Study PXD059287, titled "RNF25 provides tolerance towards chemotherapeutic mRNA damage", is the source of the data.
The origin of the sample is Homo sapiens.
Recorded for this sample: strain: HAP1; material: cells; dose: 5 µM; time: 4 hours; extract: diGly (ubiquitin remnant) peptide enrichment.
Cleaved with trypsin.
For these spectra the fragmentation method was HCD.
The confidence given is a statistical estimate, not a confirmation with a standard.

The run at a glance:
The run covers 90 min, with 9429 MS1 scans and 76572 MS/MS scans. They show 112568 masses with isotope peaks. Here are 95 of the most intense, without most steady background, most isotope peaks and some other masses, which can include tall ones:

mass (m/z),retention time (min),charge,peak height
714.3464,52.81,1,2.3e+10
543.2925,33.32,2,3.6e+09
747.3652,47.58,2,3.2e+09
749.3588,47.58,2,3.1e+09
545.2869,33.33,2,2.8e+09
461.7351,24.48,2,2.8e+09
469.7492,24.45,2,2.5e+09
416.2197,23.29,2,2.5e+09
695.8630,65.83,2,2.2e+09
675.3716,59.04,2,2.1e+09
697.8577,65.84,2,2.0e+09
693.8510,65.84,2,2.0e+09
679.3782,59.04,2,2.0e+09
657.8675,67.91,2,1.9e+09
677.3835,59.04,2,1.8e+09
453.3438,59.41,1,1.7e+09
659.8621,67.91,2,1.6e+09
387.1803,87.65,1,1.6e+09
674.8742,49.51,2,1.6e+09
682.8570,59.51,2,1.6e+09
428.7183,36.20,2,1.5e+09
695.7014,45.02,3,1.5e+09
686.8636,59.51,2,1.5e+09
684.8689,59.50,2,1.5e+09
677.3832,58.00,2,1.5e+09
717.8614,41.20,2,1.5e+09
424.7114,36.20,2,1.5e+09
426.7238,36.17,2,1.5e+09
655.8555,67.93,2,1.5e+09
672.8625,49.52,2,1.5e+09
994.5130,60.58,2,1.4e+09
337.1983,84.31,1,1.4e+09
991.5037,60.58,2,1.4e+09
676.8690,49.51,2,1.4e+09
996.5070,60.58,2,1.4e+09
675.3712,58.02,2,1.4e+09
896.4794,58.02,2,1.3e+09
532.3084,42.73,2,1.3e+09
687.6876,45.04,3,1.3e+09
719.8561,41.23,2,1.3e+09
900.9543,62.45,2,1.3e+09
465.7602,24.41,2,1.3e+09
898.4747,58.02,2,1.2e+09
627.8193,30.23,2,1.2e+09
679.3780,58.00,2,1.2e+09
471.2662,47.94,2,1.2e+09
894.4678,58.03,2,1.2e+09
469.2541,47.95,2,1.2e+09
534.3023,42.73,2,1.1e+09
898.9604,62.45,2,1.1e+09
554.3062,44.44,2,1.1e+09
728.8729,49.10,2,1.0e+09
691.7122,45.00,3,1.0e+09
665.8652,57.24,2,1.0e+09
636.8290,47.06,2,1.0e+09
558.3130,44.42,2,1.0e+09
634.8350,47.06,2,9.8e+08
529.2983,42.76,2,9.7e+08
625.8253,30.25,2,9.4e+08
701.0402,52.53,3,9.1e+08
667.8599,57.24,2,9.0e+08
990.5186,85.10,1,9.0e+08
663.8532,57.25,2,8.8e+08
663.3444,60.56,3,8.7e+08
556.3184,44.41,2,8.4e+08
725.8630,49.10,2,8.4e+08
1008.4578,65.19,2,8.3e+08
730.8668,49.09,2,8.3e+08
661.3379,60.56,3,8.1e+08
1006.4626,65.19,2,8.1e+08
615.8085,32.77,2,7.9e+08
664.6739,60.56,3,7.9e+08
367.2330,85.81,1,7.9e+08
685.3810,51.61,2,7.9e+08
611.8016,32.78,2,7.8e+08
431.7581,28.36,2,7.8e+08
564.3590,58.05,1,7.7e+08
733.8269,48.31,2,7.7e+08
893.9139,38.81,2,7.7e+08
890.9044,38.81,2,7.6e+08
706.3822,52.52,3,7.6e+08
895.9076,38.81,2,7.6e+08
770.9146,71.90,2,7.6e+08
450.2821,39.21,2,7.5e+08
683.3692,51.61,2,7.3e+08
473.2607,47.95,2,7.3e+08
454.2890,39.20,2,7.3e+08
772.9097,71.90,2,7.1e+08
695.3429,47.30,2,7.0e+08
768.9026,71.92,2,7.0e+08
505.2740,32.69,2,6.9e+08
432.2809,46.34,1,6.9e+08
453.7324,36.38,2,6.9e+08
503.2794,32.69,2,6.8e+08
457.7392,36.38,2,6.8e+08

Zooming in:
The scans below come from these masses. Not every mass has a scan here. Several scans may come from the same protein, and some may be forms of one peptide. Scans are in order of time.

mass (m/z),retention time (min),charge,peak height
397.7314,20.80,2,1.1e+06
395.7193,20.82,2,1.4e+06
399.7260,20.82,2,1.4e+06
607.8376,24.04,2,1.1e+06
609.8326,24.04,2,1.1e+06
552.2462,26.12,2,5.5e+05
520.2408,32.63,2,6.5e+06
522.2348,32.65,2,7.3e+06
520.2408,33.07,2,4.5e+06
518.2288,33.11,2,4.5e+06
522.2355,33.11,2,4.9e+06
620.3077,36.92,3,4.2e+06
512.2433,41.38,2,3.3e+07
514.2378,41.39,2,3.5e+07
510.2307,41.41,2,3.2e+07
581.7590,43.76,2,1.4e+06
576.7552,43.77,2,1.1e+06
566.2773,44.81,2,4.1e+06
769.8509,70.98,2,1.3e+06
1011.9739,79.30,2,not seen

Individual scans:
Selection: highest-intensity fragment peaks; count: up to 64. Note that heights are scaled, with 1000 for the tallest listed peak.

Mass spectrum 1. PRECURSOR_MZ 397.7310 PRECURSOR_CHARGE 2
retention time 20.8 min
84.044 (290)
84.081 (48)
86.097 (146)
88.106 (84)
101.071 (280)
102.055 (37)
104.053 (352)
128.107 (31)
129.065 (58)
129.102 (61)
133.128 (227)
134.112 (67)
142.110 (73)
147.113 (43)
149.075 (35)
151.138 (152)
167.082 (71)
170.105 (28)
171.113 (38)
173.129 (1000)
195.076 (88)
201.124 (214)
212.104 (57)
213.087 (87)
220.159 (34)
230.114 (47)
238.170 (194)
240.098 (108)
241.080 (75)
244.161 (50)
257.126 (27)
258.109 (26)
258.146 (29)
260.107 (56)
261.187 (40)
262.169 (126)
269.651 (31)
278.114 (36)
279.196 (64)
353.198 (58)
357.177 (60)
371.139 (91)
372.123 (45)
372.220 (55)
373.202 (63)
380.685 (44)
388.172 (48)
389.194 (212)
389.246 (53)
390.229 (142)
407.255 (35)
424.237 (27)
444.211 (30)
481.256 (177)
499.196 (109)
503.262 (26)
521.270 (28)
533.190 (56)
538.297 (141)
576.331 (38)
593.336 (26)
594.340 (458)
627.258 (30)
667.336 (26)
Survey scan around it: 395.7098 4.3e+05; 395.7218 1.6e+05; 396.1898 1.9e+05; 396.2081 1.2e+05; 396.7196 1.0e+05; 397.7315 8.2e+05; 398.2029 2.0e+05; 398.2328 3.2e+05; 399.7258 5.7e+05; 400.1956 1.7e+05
Potential peptides:
#1 TVLGADSK(+4) (0.99)
Matched peaks:
86.097 → L/I immonium
133.128 → y_1-H2O
134.112 → y_1-NH3
151.138 → y_1
173.129 → a_2
201.124 → b_2
220.159 → y_2-H2O
238.170 → y_2
353.198 → y_3
357.177 → internal-LGAD
424.237 → y_4
481.256 → y_5
576.331 → y_6-H2O
594.340 → y_6

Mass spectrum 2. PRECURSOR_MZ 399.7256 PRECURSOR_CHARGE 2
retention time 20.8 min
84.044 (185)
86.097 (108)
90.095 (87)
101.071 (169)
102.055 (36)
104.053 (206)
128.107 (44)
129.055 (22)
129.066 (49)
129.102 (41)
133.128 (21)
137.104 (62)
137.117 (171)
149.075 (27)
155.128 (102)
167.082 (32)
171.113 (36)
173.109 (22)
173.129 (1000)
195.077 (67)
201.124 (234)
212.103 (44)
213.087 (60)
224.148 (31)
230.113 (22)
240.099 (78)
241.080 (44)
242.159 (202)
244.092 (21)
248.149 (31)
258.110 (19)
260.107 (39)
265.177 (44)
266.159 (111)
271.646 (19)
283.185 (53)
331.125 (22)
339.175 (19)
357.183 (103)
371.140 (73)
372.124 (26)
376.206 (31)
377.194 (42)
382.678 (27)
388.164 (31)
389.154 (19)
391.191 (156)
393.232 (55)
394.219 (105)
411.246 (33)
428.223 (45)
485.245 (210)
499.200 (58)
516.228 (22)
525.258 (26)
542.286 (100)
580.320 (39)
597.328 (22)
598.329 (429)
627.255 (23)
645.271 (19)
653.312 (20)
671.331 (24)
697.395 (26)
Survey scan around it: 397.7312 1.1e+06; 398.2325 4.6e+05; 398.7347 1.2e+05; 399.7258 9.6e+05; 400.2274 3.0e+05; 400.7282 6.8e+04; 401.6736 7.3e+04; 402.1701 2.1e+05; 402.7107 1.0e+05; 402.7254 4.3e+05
Compared with scan 1, this peptide measures about 3.99 Da heavier. Recurring here: that scan's b_2. Moved by the same mass: that scan's y_1 to 155.128, y_2 to 242.159, y_3 to 357.183, y_4 to 428.223, y_5 to 485.245.
Potential peptides:
#1 TVLGADSK(+8) (0.99)
Matched peaks:
86.097 → L/I immonium
101.071 → internal-GA-CO
129.066 → internal-GA
137.117 → y_1-H2O
155.128 → y_1
171.113 → internal-LG
173.129 → a_2
201.124 → b_2
224.148 → y_2-H2O
242.159 → y_2
244.092 → internal-GAD
331.125 → internal-GADS
339.175 → y_3-H2O
357.183 → y_3
428.223 → y_4
485.245 → y_5
580.320 → y_6-H2O
598.329 → y_6
697.395 → y_7

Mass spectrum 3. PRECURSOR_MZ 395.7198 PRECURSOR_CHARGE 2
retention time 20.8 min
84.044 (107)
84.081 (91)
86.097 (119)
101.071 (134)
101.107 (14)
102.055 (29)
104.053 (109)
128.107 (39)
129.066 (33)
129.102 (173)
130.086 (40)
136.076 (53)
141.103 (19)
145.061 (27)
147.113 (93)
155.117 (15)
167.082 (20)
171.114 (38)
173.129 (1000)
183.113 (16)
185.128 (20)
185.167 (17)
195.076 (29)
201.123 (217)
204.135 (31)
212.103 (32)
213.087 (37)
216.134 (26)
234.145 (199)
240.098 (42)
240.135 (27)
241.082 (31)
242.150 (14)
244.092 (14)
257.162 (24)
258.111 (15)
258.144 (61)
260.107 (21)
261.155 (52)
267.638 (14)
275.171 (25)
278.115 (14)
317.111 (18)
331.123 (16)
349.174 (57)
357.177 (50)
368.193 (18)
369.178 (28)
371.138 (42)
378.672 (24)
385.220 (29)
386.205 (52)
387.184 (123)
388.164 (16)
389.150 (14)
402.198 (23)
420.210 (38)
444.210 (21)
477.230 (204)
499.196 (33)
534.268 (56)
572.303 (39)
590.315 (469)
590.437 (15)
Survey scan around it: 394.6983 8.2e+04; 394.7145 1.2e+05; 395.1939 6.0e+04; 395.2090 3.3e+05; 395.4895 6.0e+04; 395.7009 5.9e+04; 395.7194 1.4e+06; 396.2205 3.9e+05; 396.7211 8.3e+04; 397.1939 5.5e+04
Compared with scan 1, this peptide measures about 4.02 Da lighter. Recurring here: scan 1's b_2. Moved by the same mass: that scan's y_1 to 147.113, y_2 to 234.145, y_3 to 349.174, y_4 to 420.210, y_5 to 477.230.
Potential peptides:
#1 TVLGADSK (0.99)
Matched peaks:
84.081 → K-NH3 immonium
86.097 → L/I immonium
101.071 → internal-GA-CO
101.107 → K immonium
129.066 → internal-GA
129.102 → y_1-H2O
130.086 → y_1-NH3
147.113 → y_1
171.114 → internal-LG
173.129 → a_2
183.113 → b_2-H2O
201.123 → b_2
216.134 → y_2-H2O
234.145 → y_2
242.150 → internal-LGA
244.092 → internal-GAD
331.123 → internal-GADS
349.174 → y_3
357.177 → internal-LGAD
402.198 → y_4-H2O
420.210 → y_4
477.230 → y_5
572.303 → y_6-H2O
590.315 → y_6

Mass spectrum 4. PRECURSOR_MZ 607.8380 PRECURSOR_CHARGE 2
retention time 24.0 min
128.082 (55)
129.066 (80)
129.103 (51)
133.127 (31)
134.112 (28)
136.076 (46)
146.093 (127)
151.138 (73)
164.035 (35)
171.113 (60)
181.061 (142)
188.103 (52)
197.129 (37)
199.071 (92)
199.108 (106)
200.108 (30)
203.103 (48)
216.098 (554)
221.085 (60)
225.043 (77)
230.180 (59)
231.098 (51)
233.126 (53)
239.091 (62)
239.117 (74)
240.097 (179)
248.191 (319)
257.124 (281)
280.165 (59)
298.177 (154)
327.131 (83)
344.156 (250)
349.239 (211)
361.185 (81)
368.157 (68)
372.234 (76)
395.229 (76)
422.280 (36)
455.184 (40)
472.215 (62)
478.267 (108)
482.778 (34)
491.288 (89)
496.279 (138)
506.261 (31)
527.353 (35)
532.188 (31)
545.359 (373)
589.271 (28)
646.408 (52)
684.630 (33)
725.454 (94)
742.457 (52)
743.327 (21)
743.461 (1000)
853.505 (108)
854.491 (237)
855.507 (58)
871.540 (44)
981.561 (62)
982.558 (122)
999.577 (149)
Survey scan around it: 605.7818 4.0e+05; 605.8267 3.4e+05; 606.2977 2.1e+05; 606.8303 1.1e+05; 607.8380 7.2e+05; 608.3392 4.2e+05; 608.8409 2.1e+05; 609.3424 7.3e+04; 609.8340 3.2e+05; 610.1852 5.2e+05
Potential peptides:
#1 SQQQPTPVTPK(+4) (0.99)
Matched peaks:
133.127 → y_1-H2O
134.112 → y_1-NH3
151.138 → y_1
171.113 → internal-PT-CO
188.103 → a_2
197.129 → internal-PV
199.071 → b_2-NH3
199.108 → internal-PT
216.098 → b_2
230.180 → y_2-H2O
248.191 → y_2
257.124 → internal-QQ
280.165 → internal-TPV-H2O
298.177 → internal-TPV
327.131 → b_3-NH3
344.156 → b_3
349.239 → y_3
372.234 → y_7²⁺
395.229 → internal-PTPV
472.215 → b_4
491.288 → y_9-H2O²⁺
496.279 → internal-PTPVT
527.353 → y_5-H2O
545.359 → y_5
646.408 → y_6
725.454 → y_7-H2O
743.461 → y_7
853.505 → y_8-H2O
854.491 → y_8-NH3
981.561 → y_9-H2O
982.558 → y_9-NH3
999.577 → y_9

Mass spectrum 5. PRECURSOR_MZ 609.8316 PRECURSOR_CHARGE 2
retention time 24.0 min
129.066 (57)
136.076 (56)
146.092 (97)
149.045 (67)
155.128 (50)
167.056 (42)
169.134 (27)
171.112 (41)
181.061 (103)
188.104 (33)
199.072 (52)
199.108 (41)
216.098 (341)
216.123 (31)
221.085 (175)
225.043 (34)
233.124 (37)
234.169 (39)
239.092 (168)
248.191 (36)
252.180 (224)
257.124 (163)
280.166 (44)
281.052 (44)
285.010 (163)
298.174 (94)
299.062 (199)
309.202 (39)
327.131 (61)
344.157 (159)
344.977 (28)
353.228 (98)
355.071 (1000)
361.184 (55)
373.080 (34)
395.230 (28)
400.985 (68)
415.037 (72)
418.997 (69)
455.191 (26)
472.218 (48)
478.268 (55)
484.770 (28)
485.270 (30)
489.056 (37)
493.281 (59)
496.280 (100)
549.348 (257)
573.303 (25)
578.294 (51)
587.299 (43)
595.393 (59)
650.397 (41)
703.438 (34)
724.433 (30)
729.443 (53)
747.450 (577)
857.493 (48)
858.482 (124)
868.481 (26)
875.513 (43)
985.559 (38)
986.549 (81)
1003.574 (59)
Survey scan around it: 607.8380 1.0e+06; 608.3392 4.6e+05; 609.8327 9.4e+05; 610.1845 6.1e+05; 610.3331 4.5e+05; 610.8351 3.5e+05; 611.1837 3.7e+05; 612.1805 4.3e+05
Against scan 4, the neutral mass is about 3.99 Da heavier. Recurring here: that scan's b_2, b_3 and b_4. Moved by the same mass: that scan's y_1 to 155.128, y_2 to 252.180, y_3 to 353.228, y_5 to 549.348, y_6 to 650.397.
Potential peptides:
#1 SQQQPTPVTPK(+8) (0.99)
Matched peaks:
155.128 → y_1
171.112 → internal-PT-CO
188.104 → a_2
199.072 → b_2-NH3
199.108 → internal-PT
216.098 → b_2
234.169 → y_2-H2O
252.180 → y_2
257.124 → internal-QQ
280.166 → internal-TPV-H2O
298.174 → internal-TPV
327.131 → b_3-NH3
344.157 → b_3
353.228 → y_3
395.230 → internal-PTPV
455.191 → b_4-NH3
472.218 → b_4
493.281 → y_9-H2O²⁺
496.280 → internal-PTPVT
549.348 → y_5
650.397 → y_6
729.443 → y_7-H2O
747.450 → y_7
857.493 → y_8-H2O
858.482 → y_8-NH3
875.513 → y_8
985.559 → y_9-H2O
986.549 → y_9-NH3
1003.574 → y_9

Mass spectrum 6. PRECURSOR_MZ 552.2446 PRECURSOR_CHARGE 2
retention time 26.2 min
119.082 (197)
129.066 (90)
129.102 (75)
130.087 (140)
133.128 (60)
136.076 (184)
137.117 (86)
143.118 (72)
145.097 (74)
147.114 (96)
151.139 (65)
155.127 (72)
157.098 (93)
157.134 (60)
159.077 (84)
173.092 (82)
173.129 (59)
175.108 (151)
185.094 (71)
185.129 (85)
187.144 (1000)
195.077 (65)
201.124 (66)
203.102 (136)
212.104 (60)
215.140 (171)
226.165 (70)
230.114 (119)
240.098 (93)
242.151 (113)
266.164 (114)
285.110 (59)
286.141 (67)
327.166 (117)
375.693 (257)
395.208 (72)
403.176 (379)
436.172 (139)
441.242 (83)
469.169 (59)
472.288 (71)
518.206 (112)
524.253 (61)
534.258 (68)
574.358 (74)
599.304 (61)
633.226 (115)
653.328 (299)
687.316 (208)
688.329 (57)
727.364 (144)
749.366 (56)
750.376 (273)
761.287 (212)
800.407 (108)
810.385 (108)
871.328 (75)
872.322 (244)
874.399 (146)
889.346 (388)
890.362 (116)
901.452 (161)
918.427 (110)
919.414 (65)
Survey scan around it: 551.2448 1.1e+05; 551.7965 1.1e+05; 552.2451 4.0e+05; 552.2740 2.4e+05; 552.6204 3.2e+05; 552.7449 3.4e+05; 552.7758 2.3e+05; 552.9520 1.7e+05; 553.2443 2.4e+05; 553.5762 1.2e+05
Potential peptides:
#1 TLQQDDC[+125.0477]R (0.90)
Matched peaks:
187.144 → a_2
215.140 → b_2
403.176 → y_2
436.172 → y_6-H2O²⁺
518.206 → y_3
633.226 → y_4
761.287 → y_5
871.328 → y_6-H2O
872.322 → y_6-NH3
889.346 → y_6

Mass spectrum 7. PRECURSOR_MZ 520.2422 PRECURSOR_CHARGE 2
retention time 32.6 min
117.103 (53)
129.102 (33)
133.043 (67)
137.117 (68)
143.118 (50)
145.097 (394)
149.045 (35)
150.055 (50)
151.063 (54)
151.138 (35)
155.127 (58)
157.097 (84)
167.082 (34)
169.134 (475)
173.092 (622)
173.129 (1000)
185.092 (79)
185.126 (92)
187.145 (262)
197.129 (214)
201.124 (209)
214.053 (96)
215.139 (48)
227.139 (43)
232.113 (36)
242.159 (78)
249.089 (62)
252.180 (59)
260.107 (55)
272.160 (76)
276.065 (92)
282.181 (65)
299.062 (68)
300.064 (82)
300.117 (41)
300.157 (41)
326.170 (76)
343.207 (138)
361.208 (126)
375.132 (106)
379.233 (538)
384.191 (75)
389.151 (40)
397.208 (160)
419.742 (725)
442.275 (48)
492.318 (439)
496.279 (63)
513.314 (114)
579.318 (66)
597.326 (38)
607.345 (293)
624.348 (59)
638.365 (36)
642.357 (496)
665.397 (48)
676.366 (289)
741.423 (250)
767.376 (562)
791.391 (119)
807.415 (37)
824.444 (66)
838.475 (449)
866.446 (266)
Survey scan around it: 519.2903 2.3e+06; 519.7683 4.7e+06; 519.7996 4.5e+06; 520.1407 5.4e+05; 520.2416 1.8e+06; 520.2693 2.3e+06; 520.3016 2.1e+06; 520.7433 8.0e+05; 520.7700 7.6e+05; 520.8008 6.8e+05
Potential peptides: unknown

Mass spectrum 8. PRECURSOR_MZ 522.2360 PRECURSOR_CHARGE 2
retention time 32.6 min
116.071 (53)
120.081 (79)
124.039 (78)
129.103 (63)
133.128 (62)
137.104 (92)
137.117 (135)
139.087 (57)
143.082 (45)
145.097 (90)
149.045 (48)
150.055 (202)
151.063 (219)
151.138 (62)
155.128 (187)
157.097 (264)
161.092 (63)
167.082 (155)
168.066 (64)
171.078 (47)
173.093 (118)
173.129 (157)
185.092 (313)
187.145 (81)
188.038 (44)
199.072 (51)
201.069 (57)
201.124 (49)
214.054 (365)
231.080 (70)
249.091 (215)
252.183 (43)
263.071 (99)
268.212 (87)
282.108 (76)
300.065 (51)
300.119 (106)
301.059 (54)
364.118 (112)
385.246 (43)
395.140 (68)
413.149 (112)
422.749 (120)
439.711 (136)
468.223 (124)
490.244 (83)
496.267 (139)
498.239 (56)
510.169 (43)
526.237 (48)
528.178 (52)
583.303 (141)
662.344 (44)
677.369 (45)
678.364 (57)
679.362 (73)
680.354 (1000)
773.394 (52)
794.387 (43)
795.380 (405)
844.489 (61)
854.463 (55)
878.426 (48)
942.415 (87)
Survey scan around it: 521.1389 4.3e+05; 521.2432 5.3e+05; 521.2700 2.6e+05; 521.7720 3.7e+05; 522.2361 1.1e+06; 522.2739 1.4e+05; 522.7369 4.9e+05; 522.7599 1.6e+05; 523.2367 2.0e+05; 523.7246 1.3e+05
Potential peptides:
#1 TM[+15.9949]DPSC[+125.0477]LK[+8.0142] (0.90)
Matched peaks:
137.117 → y_1-H2O
155.128 → y_1
185.092 → b_2-CH4SO
231.080 → b_2-H2O
249.091 → b_2
268.212 → y_2
300.119 → b_3-CH4SO
364.118 → b_3
395.140 → internal-PSC[+125.0477]-H2O
413.149 → internal-PSC[+125.0477]
496.267 → y_3
526.237 → internal-PSC[+125.0477]L
528.178 → internal-DPSC[+125.0477]
583.303 → y_4
662.344 → y_5-H2O
680.354 → y_5
795.380 → y_6
942.415 → y_7

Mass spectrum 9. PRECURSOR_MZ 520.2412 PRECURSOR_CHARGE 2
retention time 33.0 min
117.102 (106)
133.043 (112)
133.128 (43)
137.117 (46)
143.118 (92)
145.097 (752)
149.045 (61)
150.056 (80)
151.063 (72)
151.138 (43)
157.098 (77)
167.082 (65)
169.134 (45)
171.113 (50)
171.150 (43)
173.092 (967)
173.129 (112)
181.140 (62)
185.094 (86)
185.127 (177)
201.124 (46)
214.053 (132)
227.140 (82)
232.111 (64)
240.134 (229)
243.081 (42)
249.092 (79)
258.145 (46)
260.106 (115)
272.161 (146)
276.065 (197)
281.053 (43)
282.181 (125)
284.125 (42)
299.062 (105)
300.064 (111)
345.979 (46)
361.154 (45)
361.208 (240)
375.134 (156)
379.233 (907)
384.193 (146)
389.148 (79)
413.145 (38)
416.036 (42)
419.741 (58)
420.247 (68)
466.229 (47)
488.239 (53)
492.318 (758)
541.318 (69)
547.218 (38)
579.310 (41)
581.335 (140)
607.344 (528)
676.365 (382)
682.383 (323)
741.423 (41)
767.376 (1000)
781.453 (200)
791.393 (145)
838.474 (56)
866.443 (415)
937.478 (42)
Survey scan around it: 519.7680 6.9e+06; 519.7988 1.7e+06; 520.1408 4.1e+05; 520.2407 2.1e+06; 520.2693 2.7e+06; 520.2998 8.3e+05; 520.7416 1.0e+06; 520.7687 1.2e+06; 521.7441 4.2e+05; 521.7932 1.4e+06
Relative to scan 8, the neutral mass is about 3.99 Da lighter. Recurring here: scan 8's b_2. Moved by the same mass: that scan's y_1 to 151.138, y_4 to 579.310, y_5 to 676.365, y_6 to 791.393.
Potential peptides:
#1 TM[+15.9949]DPSC[+125.0477]LK[+4.0251] (0.65)
Matched peaks:
133.128 → y_1-H2O
151.138 → y_1
185.094 → b_2-CH4SO
249.092 → b_2
488.239 → precursor-CH4SO²⁺
579.310 → y_4
676.365 → y_5
791.393 → y_6

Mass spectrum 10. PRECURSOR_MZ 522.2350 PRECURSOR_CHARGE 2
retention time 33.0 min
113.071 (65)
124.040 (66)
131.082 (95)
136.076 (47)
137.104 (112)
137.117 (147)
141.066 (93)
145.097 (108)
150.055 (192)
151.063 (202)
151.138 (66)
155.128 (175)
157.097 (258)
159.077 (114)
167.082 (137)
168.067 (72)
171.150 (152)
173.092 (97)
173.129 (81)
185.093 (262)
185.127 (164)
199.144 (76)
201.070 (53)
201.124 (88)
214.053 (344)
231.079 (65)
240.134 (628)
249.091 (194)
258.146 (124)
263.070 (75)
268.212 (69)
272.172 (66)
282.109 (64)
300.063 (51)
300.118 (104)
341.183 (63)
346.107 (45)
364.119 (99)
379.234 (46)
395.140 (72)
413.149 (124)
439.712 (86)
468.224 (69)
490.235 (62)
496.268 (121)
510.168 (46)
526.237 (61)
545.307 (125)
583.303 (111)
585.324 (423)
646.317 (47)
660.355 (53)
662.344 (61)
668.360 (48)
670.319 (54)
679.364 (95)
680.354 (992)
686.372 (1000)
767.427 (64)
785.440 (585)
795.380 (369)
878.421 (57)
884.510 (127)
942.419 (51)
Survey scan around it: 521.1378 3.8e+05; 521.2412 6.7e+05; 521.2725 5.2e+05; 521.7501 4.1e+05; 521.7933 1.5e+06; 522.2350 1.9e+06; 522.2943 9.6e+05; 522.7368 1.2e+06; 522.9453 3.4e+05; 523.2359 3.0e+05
The same precursor as scan 8 and at about the same time. Recurring here: scan 8's b_3, y_1, y_2, y_3, y_4, y_5, y_6 and y_7.
Potential peptides:
#1 TM[+15.9949]DPSC[+125.0477]LK[+8.0142] (0.90)
Matched peaks:
137.117 → y_1-H2O
155.128 → y_1
185.093 → b_2-CH4SO
231.079 → b_2-H2O
249.091 → b_2
268.212 → y_2
300.118 → b_3-CH4SO
346.107 → b_3-H2O
364.119 → b_3
395.140 → internal-PSC[+125.0477]-H2O
413.149 → internal-PSC[+125.0477]
490.235 → precursor-CH4SO²⁺
496.268 → y_3
526.237 → internal-PSC[+125.0477]L
583.303 → y_4
662.344 → y_5-H2O
680.354 → y_5
795.380 → y_6
878.421 → y_7-CH4SO
942.419 → y_7

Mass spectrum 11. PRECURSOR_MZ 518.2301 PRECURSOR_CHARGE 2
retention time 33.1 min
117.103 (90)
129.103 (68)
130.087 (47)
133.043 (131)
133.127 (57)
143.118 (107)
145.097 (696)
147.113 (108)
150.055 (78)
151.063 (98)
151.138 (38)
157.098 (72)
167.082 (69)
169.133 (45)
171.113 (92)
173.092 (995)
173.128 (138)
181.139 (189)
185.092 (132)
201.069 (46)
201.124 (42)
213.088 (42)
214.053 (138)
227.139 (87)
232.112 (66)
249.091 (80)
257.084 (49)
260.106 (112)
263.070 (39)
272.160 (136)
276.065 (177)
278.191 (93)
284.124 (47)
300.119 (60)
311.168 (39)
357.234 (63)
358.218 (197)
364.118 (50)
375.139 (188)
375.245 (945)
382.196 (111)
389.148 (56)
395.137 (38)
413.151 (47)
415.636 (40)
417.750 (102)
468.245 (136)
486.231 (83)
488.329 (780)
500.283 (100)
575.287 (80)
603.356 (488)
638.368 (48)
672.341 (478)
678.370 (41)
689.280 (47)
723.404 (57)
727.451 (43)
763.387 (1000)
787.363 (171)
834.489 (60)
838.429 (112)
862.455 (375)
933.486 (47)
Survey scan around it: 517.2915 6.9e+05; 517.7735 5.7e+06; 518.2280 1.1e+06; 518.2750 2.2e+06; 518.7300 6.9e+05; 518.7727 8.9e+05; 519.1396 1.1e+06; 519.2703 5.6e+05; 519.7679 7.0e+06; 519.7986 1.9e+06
Relative to scan 10, the neutral mass is about 8.01 Da lighter. Shared peaks include that scan's b_2 and b_3. Shifted by that mass: that scan's y_1 to 147.113, y_4 to 575.287, y_5 to 672.341, y_6 to 787.363.
Potential peptides:
#1 TM[+15.9949]DPSC[+125.0477]LK (0.90)
Matched peaks:
129.103 → y_1-H2O
130.087 → y_1-NH3
147.113 → y_1
185.092 → b_2-CH4SO
249.091 → b_2
300.119 → b_3-CH4SO
364.118 → b_3
486.231 → precursor-CH4SO²⁺
575.287 → y_4
672.341 → y_5
787.363 → y_6

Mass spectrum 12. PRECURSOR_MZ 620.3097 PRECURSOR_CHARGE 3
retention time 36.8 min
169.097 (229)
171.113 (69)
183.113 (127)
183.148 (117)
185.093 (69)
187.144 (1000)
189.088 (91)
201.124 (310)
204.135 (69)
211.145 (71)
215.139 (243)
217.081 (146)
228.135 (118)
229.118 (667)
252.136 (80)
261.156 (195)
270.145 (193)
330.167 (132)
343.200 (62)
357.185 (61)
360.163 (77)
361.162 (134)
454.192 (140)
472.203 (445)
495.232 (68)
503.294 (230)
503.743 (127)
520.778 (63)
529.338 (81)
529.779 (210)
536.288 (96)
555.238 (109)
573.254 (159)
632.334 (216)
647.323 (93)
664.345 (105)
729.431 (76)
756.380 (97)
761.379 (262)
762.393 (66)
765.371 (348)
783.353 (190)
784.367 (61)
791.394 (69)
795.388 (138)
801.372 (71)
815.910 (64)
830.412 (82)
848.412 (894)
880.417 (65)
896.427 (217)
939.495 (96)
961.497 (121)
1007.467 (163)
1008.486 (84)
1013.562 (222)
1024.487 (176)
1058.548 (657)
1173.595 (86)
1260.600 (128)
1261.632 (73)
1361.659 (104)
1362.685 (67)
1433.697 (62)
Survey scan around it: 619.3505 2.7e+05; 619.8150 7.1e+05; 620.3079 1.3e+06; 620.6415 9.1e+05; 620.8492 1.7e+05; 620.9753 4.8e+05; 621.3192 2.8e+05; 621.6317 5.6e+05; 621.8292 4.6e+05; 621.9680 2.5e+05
Potential peptides:
#1 LDTPATSDPLSEEK(gg)GGK (0.99)
Matched peaks:
169.097 → internal-PA
183.148 → internal-PL-CO
189.088 → internal-TS
201.124 → a_2
204.135 → y_2
211.145 → internal-PL
217.081 → internal-DT
229.118 → b_2
252.136 → internal-TPA-H2O
261.156 → y_3
270.145 → internal-TPA
330.167 → b_3
472.203 → internal-PATSD
503.294 → y_4
520.778 → y_9-H2O²⁺
529.779 → y_9²⁺
632.334 → y_5
756.380 → y_14-H2O²⁺
761.379 → y_6
765.371 → y_14²⁺
783.353 → b_8-H2O
801.372 → b_8
815.910 → y_15²⁺
830.412 → y_7-H2O
848.412 → y_7
880.417 → b_9-H2O
961.497 → y_8
1058.548 → y_9
1260.600 → y_11
1361.659 → y_12

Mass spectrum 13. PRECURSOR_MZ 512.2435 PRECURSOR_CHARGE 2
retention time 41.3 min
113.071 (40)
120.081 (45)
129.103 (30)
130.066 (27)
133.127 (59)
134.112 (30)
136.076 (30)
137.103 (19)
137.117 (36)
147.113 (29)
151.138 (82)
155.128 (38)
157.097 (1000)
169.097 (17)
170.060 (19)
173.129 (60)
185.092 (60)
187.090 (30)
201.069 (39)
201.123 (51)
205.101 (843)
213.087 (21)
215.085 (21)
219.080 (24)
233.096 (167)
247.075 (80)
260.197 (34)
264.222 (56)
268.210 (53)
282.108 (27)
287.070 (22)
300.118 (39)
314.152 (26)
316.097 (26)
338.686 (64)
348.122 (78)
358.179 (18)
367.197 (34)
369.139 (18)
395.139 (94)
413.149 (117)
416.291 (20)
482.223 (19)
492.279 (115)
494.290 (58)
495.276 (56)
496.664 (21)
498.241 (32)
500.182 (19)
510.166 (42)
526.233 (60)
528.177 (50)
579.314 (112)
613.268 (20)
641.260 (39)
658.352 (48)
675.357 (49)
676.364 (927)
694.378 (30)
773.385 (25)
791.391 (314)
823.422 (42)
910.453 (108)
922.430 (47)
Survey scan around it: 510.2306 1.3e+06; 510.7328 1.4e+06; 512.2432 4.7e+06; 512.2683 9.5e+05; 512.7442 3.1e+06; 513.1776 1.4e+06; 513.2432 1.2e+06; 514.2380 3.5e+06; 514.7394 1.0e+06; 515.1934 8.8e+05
Potential peptides:
#1 TMDPSC[+125.0477]LK[+4.0251] (0.90)
Matched peaks:
133.127 → y_1-H2O
134.112 → y_1-NH3
151.138 → y_1
157.097 → internal-PS-CO
185.092 → internal-PS
205.101 → a_2
213.087 → internal-DP
215.085 → b_2-H2O
219.080 → internal-MD-CO
233.096 → b_2
247.075 → internal-MD
264.222 → y_2
282.108 → internal-DPS-H2O
300.118 → internal-DPS
316.097 → internal-SC[+125.0477]
338.686 → y_5²⁺
348.122 → b_3
395.139 → internal-PSC[+125.0477]-H2O
413.149 → internal-PSC[+125.0477]
492.279 → y_3
526.233 → internal-PSC[+125.0477]L
528.177 → internal-DPSC[+125.0477]
579.314 → y_4
658.352 → y_5-H2O
676.364 → y_5
773.385 → y_6-H2O
791.391 → y_6
922.430 → y_7

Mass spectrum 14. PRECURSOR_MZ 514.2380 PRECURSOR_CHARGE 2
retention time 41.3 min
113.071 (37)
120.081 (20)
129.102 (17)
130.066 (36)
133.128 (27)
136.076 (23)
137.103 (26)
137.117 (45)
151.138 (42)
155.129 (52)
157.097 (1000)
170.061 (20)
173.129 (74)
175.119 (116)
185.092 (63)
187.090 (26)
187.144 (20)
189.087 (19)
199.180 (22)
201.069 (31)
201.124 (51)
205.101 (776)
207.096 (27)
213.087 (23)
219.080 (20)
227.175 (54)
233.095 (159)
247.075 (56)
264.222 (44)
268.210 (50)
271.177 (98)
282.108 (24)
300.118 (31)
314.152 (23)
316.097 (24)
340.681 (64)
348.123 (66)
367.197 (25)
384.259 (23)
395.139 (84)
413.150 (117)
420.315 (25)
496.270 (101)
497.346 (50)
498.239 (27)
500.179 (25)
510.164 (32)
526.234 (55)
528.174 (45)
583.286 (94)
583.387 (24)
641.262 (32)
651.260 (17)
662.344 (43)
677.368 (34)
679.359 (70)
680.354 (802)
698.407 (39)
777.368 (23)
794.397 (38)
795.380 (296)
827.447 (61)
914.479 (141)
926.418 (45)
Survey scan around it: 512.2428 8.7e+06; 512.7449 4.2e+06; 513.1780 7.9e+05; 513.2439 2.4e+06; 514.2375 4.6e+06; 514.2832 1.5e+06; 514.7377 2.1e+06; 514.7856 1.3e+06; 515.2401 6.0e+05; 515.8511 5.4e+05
Compared with scan 10, this peptide measures about 15.99 Da lighter. The peaks in common include that scan's y_1, y_2, y_3, y_5 and y_6. Moved by the same mass: that scan's b_2 to 233.095, b_3 to 348.123, y_7 to 926.418.
Potential peptides:
#1 TMDPSC[+125.0477]LK[+8.0142] (0.90)
Matched peaks:
137.117 → y_1-H2O
155.129 → y_1
157.097 → internal-PS-CO
185.092 → internal-PS
205.101 → a_2
213.087 → internal-DP
219.080 → internal-MD-CO
233.095 → b_2
247.075 → internal-MD
268.210 → y_2
282.108 → internal-DPS-H2O
300.118 → internal-DPS
316.097 → internal-SC[+125.0477]
340.681 → y_5²⁺
348.123 → b_3
395.139 → internal-PSC[+125.0477]-H2O
413.150 → internal-PSC[+125.0477]
496.270 → y_3
526.234 → internal-PSC[+125.0477]L
528.174 → internal-DPSC[+125.0477]
662.344 → y_5-H2O
680.354 → y_5
777.368 → y_6-H2O
795.380 → y_6
926.418 → y_7

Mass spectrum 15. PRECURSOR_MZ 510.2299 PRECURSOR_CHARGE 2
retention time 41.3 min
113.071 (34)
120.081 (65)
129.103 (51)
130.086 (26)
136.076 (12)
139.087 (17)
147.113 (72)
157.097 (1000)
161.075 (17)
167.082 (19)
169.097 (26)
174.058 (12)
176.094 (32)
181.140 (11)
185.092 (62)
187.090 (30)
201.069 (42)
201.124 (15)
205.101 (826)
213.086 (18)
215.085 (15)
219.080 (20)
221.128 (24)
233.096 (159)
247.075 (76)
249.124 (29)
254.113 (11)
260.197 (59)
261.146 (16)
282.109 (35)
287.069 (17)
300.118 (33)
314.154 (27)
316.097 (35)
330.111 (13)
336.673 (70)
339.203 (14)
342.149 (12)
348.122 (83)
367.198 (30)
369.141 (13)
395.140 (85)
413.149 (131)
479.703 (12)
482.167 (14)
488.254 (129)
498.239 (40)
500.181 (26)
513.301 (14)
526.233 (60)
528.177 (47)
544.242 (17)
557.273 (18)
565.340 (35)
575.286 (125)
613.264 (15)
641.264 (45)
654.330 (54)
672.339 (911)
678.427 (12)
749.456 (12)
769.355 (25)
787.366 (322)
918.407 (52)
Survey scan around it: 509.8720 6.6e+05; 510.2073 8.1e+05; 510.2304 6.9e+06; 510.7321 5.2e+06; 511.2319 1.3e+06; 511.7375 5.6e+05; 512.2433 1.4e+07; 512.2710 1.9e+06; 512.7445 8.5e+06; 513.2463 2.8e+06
Compared with scan 13, the neutral mass is about 4.03 Da lighter. The peaks in common include that scan's b_2 and b_3. Shifted by that mass: that scan's y_1 to 147.113, y_2 to 260.197, y_3 to 488.254, y_4 to 575.286, y_5 to 672.339.
Potential peptides:
#1 TMDPSC[+125.0477]LK (0.90)
Matched peaks:
129.103 → y_1-H2O
130.086 → y_1-NH3
147.113 → y_1
157.097 → internal-PS-CO
167.082 → internal-PS-H2O
185.092 → internal-PS
205.101 → a_2
213.086 → internal-DP
215.085 → b_2-H2O
219.080 → internal-MD-CO
233.096 → b_2
247.075 → internal-MD
260.197 → y_2
282.109 → internal-DPS-H2O
300.118 → internal-DPS
314.154 → internal-C[+125.0477]L-CO
316.097 → internal-SC[+125.0477]
330.111 → b_3-H2O
336.673 → y_5²⁺
342.149 → internal-C[+125.0477]L
348.122 → b_3
395.140 → internal-PSC[+125.0477]-H2O
413.149 → internal-PSC[+125.0477]
488.254 → y_3
526.233 → internal-PSC[+125.0477]L
528.177 → internal-DPSC[+125.0477]
557.273 → y_4-H2O
575.286 → y_4
654.330 → y_5-H2O
672.339 → y_5
769.355 → y_6-H2O
787.366 → y_6
918.407 → y_7

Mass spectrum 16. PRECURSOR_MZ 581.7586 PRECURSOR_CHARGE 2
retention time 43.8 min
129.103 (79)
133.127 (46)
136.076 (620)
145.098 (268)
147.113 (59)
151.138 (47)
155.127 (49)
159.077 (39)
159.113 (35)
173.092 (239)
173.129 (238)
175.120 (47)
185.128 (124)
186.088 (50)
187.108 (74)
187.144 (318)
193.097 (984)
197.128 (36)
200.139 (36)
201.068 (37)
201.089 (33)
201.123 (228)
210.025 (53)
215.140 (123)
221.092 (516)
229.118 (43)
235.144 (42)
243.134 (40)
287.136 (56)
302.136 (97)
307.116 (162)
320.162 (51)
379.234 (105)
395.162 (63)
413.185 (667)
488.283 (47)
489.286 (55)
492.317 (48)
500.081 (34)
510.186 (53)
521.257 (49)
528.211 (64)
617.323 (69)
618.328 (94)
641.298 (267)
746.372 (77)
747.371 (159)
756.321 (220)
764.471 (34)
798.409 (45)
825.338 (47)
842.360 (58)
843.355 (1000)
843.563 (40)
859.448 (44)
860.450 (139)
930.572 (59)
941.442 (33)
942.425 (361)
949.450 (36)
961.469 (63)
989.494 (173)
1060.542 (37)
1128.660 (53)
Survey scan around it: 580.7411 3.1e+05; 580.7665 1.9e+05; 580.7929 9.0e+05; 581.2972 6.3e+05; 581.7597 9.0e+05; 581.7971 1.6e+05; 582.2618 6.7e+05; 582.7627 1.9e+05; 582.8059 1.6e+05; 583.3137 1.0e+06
Potential peptides:
#1 GYVSDIDC[+125.0477]R[+10.0083] (0.90)
Matched peaks:
136.076 → Y immonium
159.113 → internal-VS-CO
185.128 → y_1
187.108 → internal-VS
193.097 → a_2
201.123 → internal-DI-CO
221.092 → b_2
229.118 → internal-DI
302.136 → internal-VSD
320.162 → b_3
413.185 → y_2
528.211 → y_3
641.298 → y_4
756.321 → y_5
825.338 → y_6-H2O
843.355 → y_6
942.425 → y_7

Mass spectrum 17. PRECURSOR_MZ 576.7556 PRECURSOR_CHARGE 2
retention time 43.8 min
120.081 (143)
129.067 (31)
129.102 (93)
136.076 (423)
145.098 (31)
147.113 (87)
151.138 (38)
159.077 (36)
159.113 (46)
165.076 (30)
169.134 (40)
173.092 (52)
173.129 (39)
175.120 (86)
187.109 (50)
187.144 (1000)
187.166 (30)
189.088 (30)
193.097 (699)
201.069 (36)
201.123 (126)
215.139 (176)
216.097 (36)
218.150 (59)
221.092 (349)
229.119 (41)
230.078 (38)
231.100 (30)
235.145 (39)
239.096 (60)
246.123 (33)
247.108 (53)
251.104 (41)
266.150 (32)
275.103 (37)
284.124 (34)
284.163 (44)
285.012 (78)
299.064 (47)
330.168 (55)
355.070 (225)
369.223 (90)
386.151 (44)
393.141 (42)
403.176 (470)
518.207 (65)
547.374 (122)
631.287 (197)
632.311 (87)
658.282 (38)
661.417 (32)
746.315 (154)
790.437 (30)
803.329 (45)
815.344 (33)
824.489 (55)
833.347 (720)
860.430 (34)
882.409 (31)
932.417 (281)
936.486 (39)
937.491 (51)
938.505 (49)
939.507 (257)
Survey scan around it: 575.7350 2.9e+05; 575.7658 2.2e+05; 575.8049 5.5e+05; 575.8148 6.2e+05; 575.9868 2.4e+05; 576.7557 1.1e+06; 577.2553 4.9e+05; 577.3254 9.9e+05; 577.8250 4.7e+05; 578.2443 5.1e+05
Against scan 16, the neutral mass is about 10.01 Da lighter. Recurring here: scan 16's b_2. Shifted by that mass: that scan's y_1 to 175.120, y_2 to 403.176, y_3 to 518.207, y_4 to 631.287, y_5 to 746.315.
Potential peptides:
#1 GYVSDIDC[+125.0477]R (0.90)
Matched peaks:
136.076 → Y immonium
159.113 → internal-VS-CO
175.120 → y_1
187.109 → internal-VS
193.097 → a_2
201.123 → internal-DI-CO
221.092 → b_2
229.119 → internal-DI
386.151 → y_2-NH3
403.176 → y_2
518.207 → y_3
631.287 → y_4
746.315 → y_5
815.344 → y_6-H2O
833.347 → y_6
932.417 → y_7

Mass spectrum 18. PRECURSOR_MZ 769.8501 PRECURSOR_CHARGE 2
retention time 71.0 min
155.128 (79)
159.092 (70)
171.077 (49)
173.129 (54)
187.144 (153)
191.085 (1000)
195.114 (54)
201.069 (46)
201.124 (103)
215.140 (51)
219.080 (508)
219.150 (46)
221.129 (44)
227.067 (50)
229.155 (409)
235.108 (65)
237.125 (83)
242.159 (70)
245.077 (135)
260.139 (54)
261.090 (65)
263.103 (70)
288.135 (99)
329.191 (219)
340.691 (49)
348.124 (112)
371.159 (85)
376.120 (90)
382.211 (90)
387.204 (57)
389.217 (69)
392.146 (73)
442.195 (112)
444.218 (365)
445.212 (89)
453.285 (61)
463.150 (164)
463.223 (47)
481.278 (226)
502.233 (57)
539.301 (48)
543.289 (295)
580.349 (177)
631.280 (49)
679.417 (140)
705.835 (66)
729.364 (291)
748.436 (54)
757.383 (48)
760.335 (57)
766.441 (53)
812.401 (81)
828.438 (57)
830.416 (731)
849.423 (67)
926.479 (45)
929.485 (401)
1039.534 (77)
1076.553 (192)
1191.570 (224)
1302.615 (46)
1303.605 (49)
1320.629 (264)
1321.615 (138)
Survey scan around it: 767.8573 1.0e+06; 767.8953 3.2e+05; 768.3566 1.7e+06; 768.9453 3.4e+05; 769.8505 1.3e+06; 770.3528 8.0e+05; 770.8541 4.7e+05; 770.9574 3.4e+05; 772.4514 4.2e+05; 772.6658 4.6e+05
Potential peptides:
#1 SMEDFVTWVDSSK(+8) (0.99)
Matched peaks:
155.128 → y_1
159.092 → W immonium
173.129 → internal-VT-CO
191.085 → a_2
201.069 → b_2-H2O
201.124 → internal-VT
219.080 → b_2
227.067 → internal-ED-H2O
235.108 → internal-DF-CO
242.159 → y_2
245.077 → internal-ED
260.139 → internal-TW-CO
261.090 → internal-ME
263.103 → internal-DF
288.135 → internal-TW
329.191 → y_3
348.124 → b_3
376.120 → internal-MED
387.204 → internal-VTW
392.146 → internal-EDF
444.218 → y_4
463.150 → b_4
463.223 → internal-DFVT
502.233 → internal-TWVD
543.289 → y_5
729.364 → y_6
812.401 → y_7-H2O
830.416 → y_7
929.485 → y_8
1076.553 → y_9
1191.570 → y_10
1302.615 → y_11-H2O
1303.605 → y_11-NH3
1320.629 → y_11

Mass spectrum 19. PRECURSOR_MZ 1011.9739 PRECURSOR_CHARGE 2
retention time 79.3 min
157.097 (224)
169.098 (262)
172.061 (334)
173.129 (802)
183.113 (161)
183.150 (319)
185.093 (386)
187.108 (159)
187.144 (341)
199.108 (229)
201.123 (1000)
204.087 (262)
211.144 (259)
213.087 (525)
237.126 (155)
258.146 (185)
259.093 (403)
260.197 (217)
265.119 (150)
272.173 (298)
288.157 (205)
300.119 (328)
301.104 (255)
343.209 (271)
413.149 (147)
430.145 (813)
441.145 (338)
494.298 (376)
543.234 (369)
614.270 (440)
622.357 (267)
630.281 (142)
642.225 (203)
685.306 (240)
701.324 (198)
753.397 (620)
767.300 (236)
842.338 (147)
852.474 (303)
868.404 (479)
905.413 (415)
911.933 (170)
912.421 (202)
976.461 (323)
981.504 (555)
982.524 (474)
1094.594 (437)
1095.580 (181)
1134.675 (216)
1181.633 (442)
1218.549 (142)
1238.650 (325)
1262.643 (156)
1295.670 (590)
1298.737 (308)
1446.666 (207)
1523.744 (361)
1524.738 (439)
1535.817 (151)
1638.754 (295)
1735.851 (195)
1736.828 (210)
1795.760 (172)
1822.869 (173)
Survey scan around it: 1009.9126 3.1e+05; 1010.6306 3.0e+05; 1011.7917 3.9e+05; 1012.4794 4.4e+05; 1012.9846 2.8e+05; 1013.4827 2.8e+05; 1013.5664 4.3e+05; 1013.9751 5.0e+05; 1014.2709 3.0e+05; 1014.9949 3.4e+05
Potential peptides:
#1 SLSPDC[+125.0477]GGSIEVMQSFLK (0.90)
Matched peaks:
157.097 → internal-SP-CO
173.129 → a_2
183.113 → b_2-H2O
185.093 → internal-SP
201.123 → b_2
213.087 → internal-PD
258.146 → internal-GSI
260.197 → y_2
288.157 → b_3
300.119 → internal-SPD
441.145 → internal-PDC[+125.0477]
494.298 → y_4
622.357 → y_5
642.225 → internal-PDC[+125.0477]GGS
753.397 → y_6
767.300 → b_7-H2O
842.338 → b_8
852.474 → y_7
868.404 → y_15²⁺
911.933 → y_16²⁺
981.504 → y_8
1094.594 → y_9
1181.633 → y_10
1238.650 → y_11
1295.670 → y_12
1523.744 → y_13
1524.738 → y_13 M+1
1638.754 → y_14

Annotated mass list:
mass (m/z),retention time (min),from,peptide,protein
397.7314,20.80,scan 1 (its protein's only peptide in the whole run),TVLGADSK(+4),HJURP (rests on one peptide)
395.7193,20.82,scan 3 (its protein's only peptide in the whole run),TVLGADSK,HJURP (rests on one peptide)
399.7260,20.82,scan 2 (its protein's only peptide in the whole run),TVLGADSK(+8),HJURP (rests on one peptide)
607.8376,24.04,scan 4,SQQQPTPVTPK(+4),KAT7
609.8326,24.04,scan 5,SQQQPTPVTPK(+8),KAT7
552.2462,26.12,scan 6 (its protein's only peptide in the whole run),TLQQDDC[+125.0477]R,TRIM23 (rests on one peptide)
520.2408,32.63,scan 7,not assigned,-
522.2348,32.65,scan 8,TM[+15.9949]DPSC[+125.0477]LK[+8.0142],KAT7
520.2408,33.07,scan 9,TM[+15.9949]DPSC[+125.0477]LK[+4.0251] (uncertain),"KAT7, if the peptide is right"
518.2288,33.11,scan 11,TM[+15.9949]DPSC[+125.0477]LK,KAT7
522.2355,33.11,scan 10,TM[+15.9949]DPSC[+125.0477]LK[+8.0142],KAT7
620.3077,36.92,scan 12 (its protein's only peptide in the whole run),LDTPATSDPLSEEK(gg)GGK,RNF10 (rests on one peptide)
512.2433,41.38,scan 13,TMDPSC[+125.0477]LK[+4.0251],KAT7
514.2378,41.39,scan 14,TMDPSC[+125.0477]LK[+8.0142],KAT7
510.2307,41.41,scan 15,TMDPSC[+125.0477]LK,KAT7
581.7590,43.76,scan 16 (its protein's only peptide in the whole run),GYVSDIDC[+125.0477]R[+10.0083],GCLC (rests on one peptide)
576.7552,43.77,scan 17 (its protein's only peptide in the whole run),GYVSDIDC[+125.0477]R,GCLC (rests on one peptide)
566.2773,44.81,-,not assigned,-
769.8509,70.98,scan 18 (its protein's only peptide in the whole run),SMEDFVTWVDSSK(+8),IMP3 (rests on one peptide)
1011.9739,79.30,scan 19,SLSPDC[+125.0477]GGSIEVMQSFLK,WDR36

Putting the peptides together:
- Scans 4, 5, 8, 10, 11, 13, 14 and 15: 2 peptides of Histone acetyltransferase KAT7 (KAT7, O95251). These scans cover residues 80-90 and 597-604 of its 611 residues. Scan 9 may belong here too.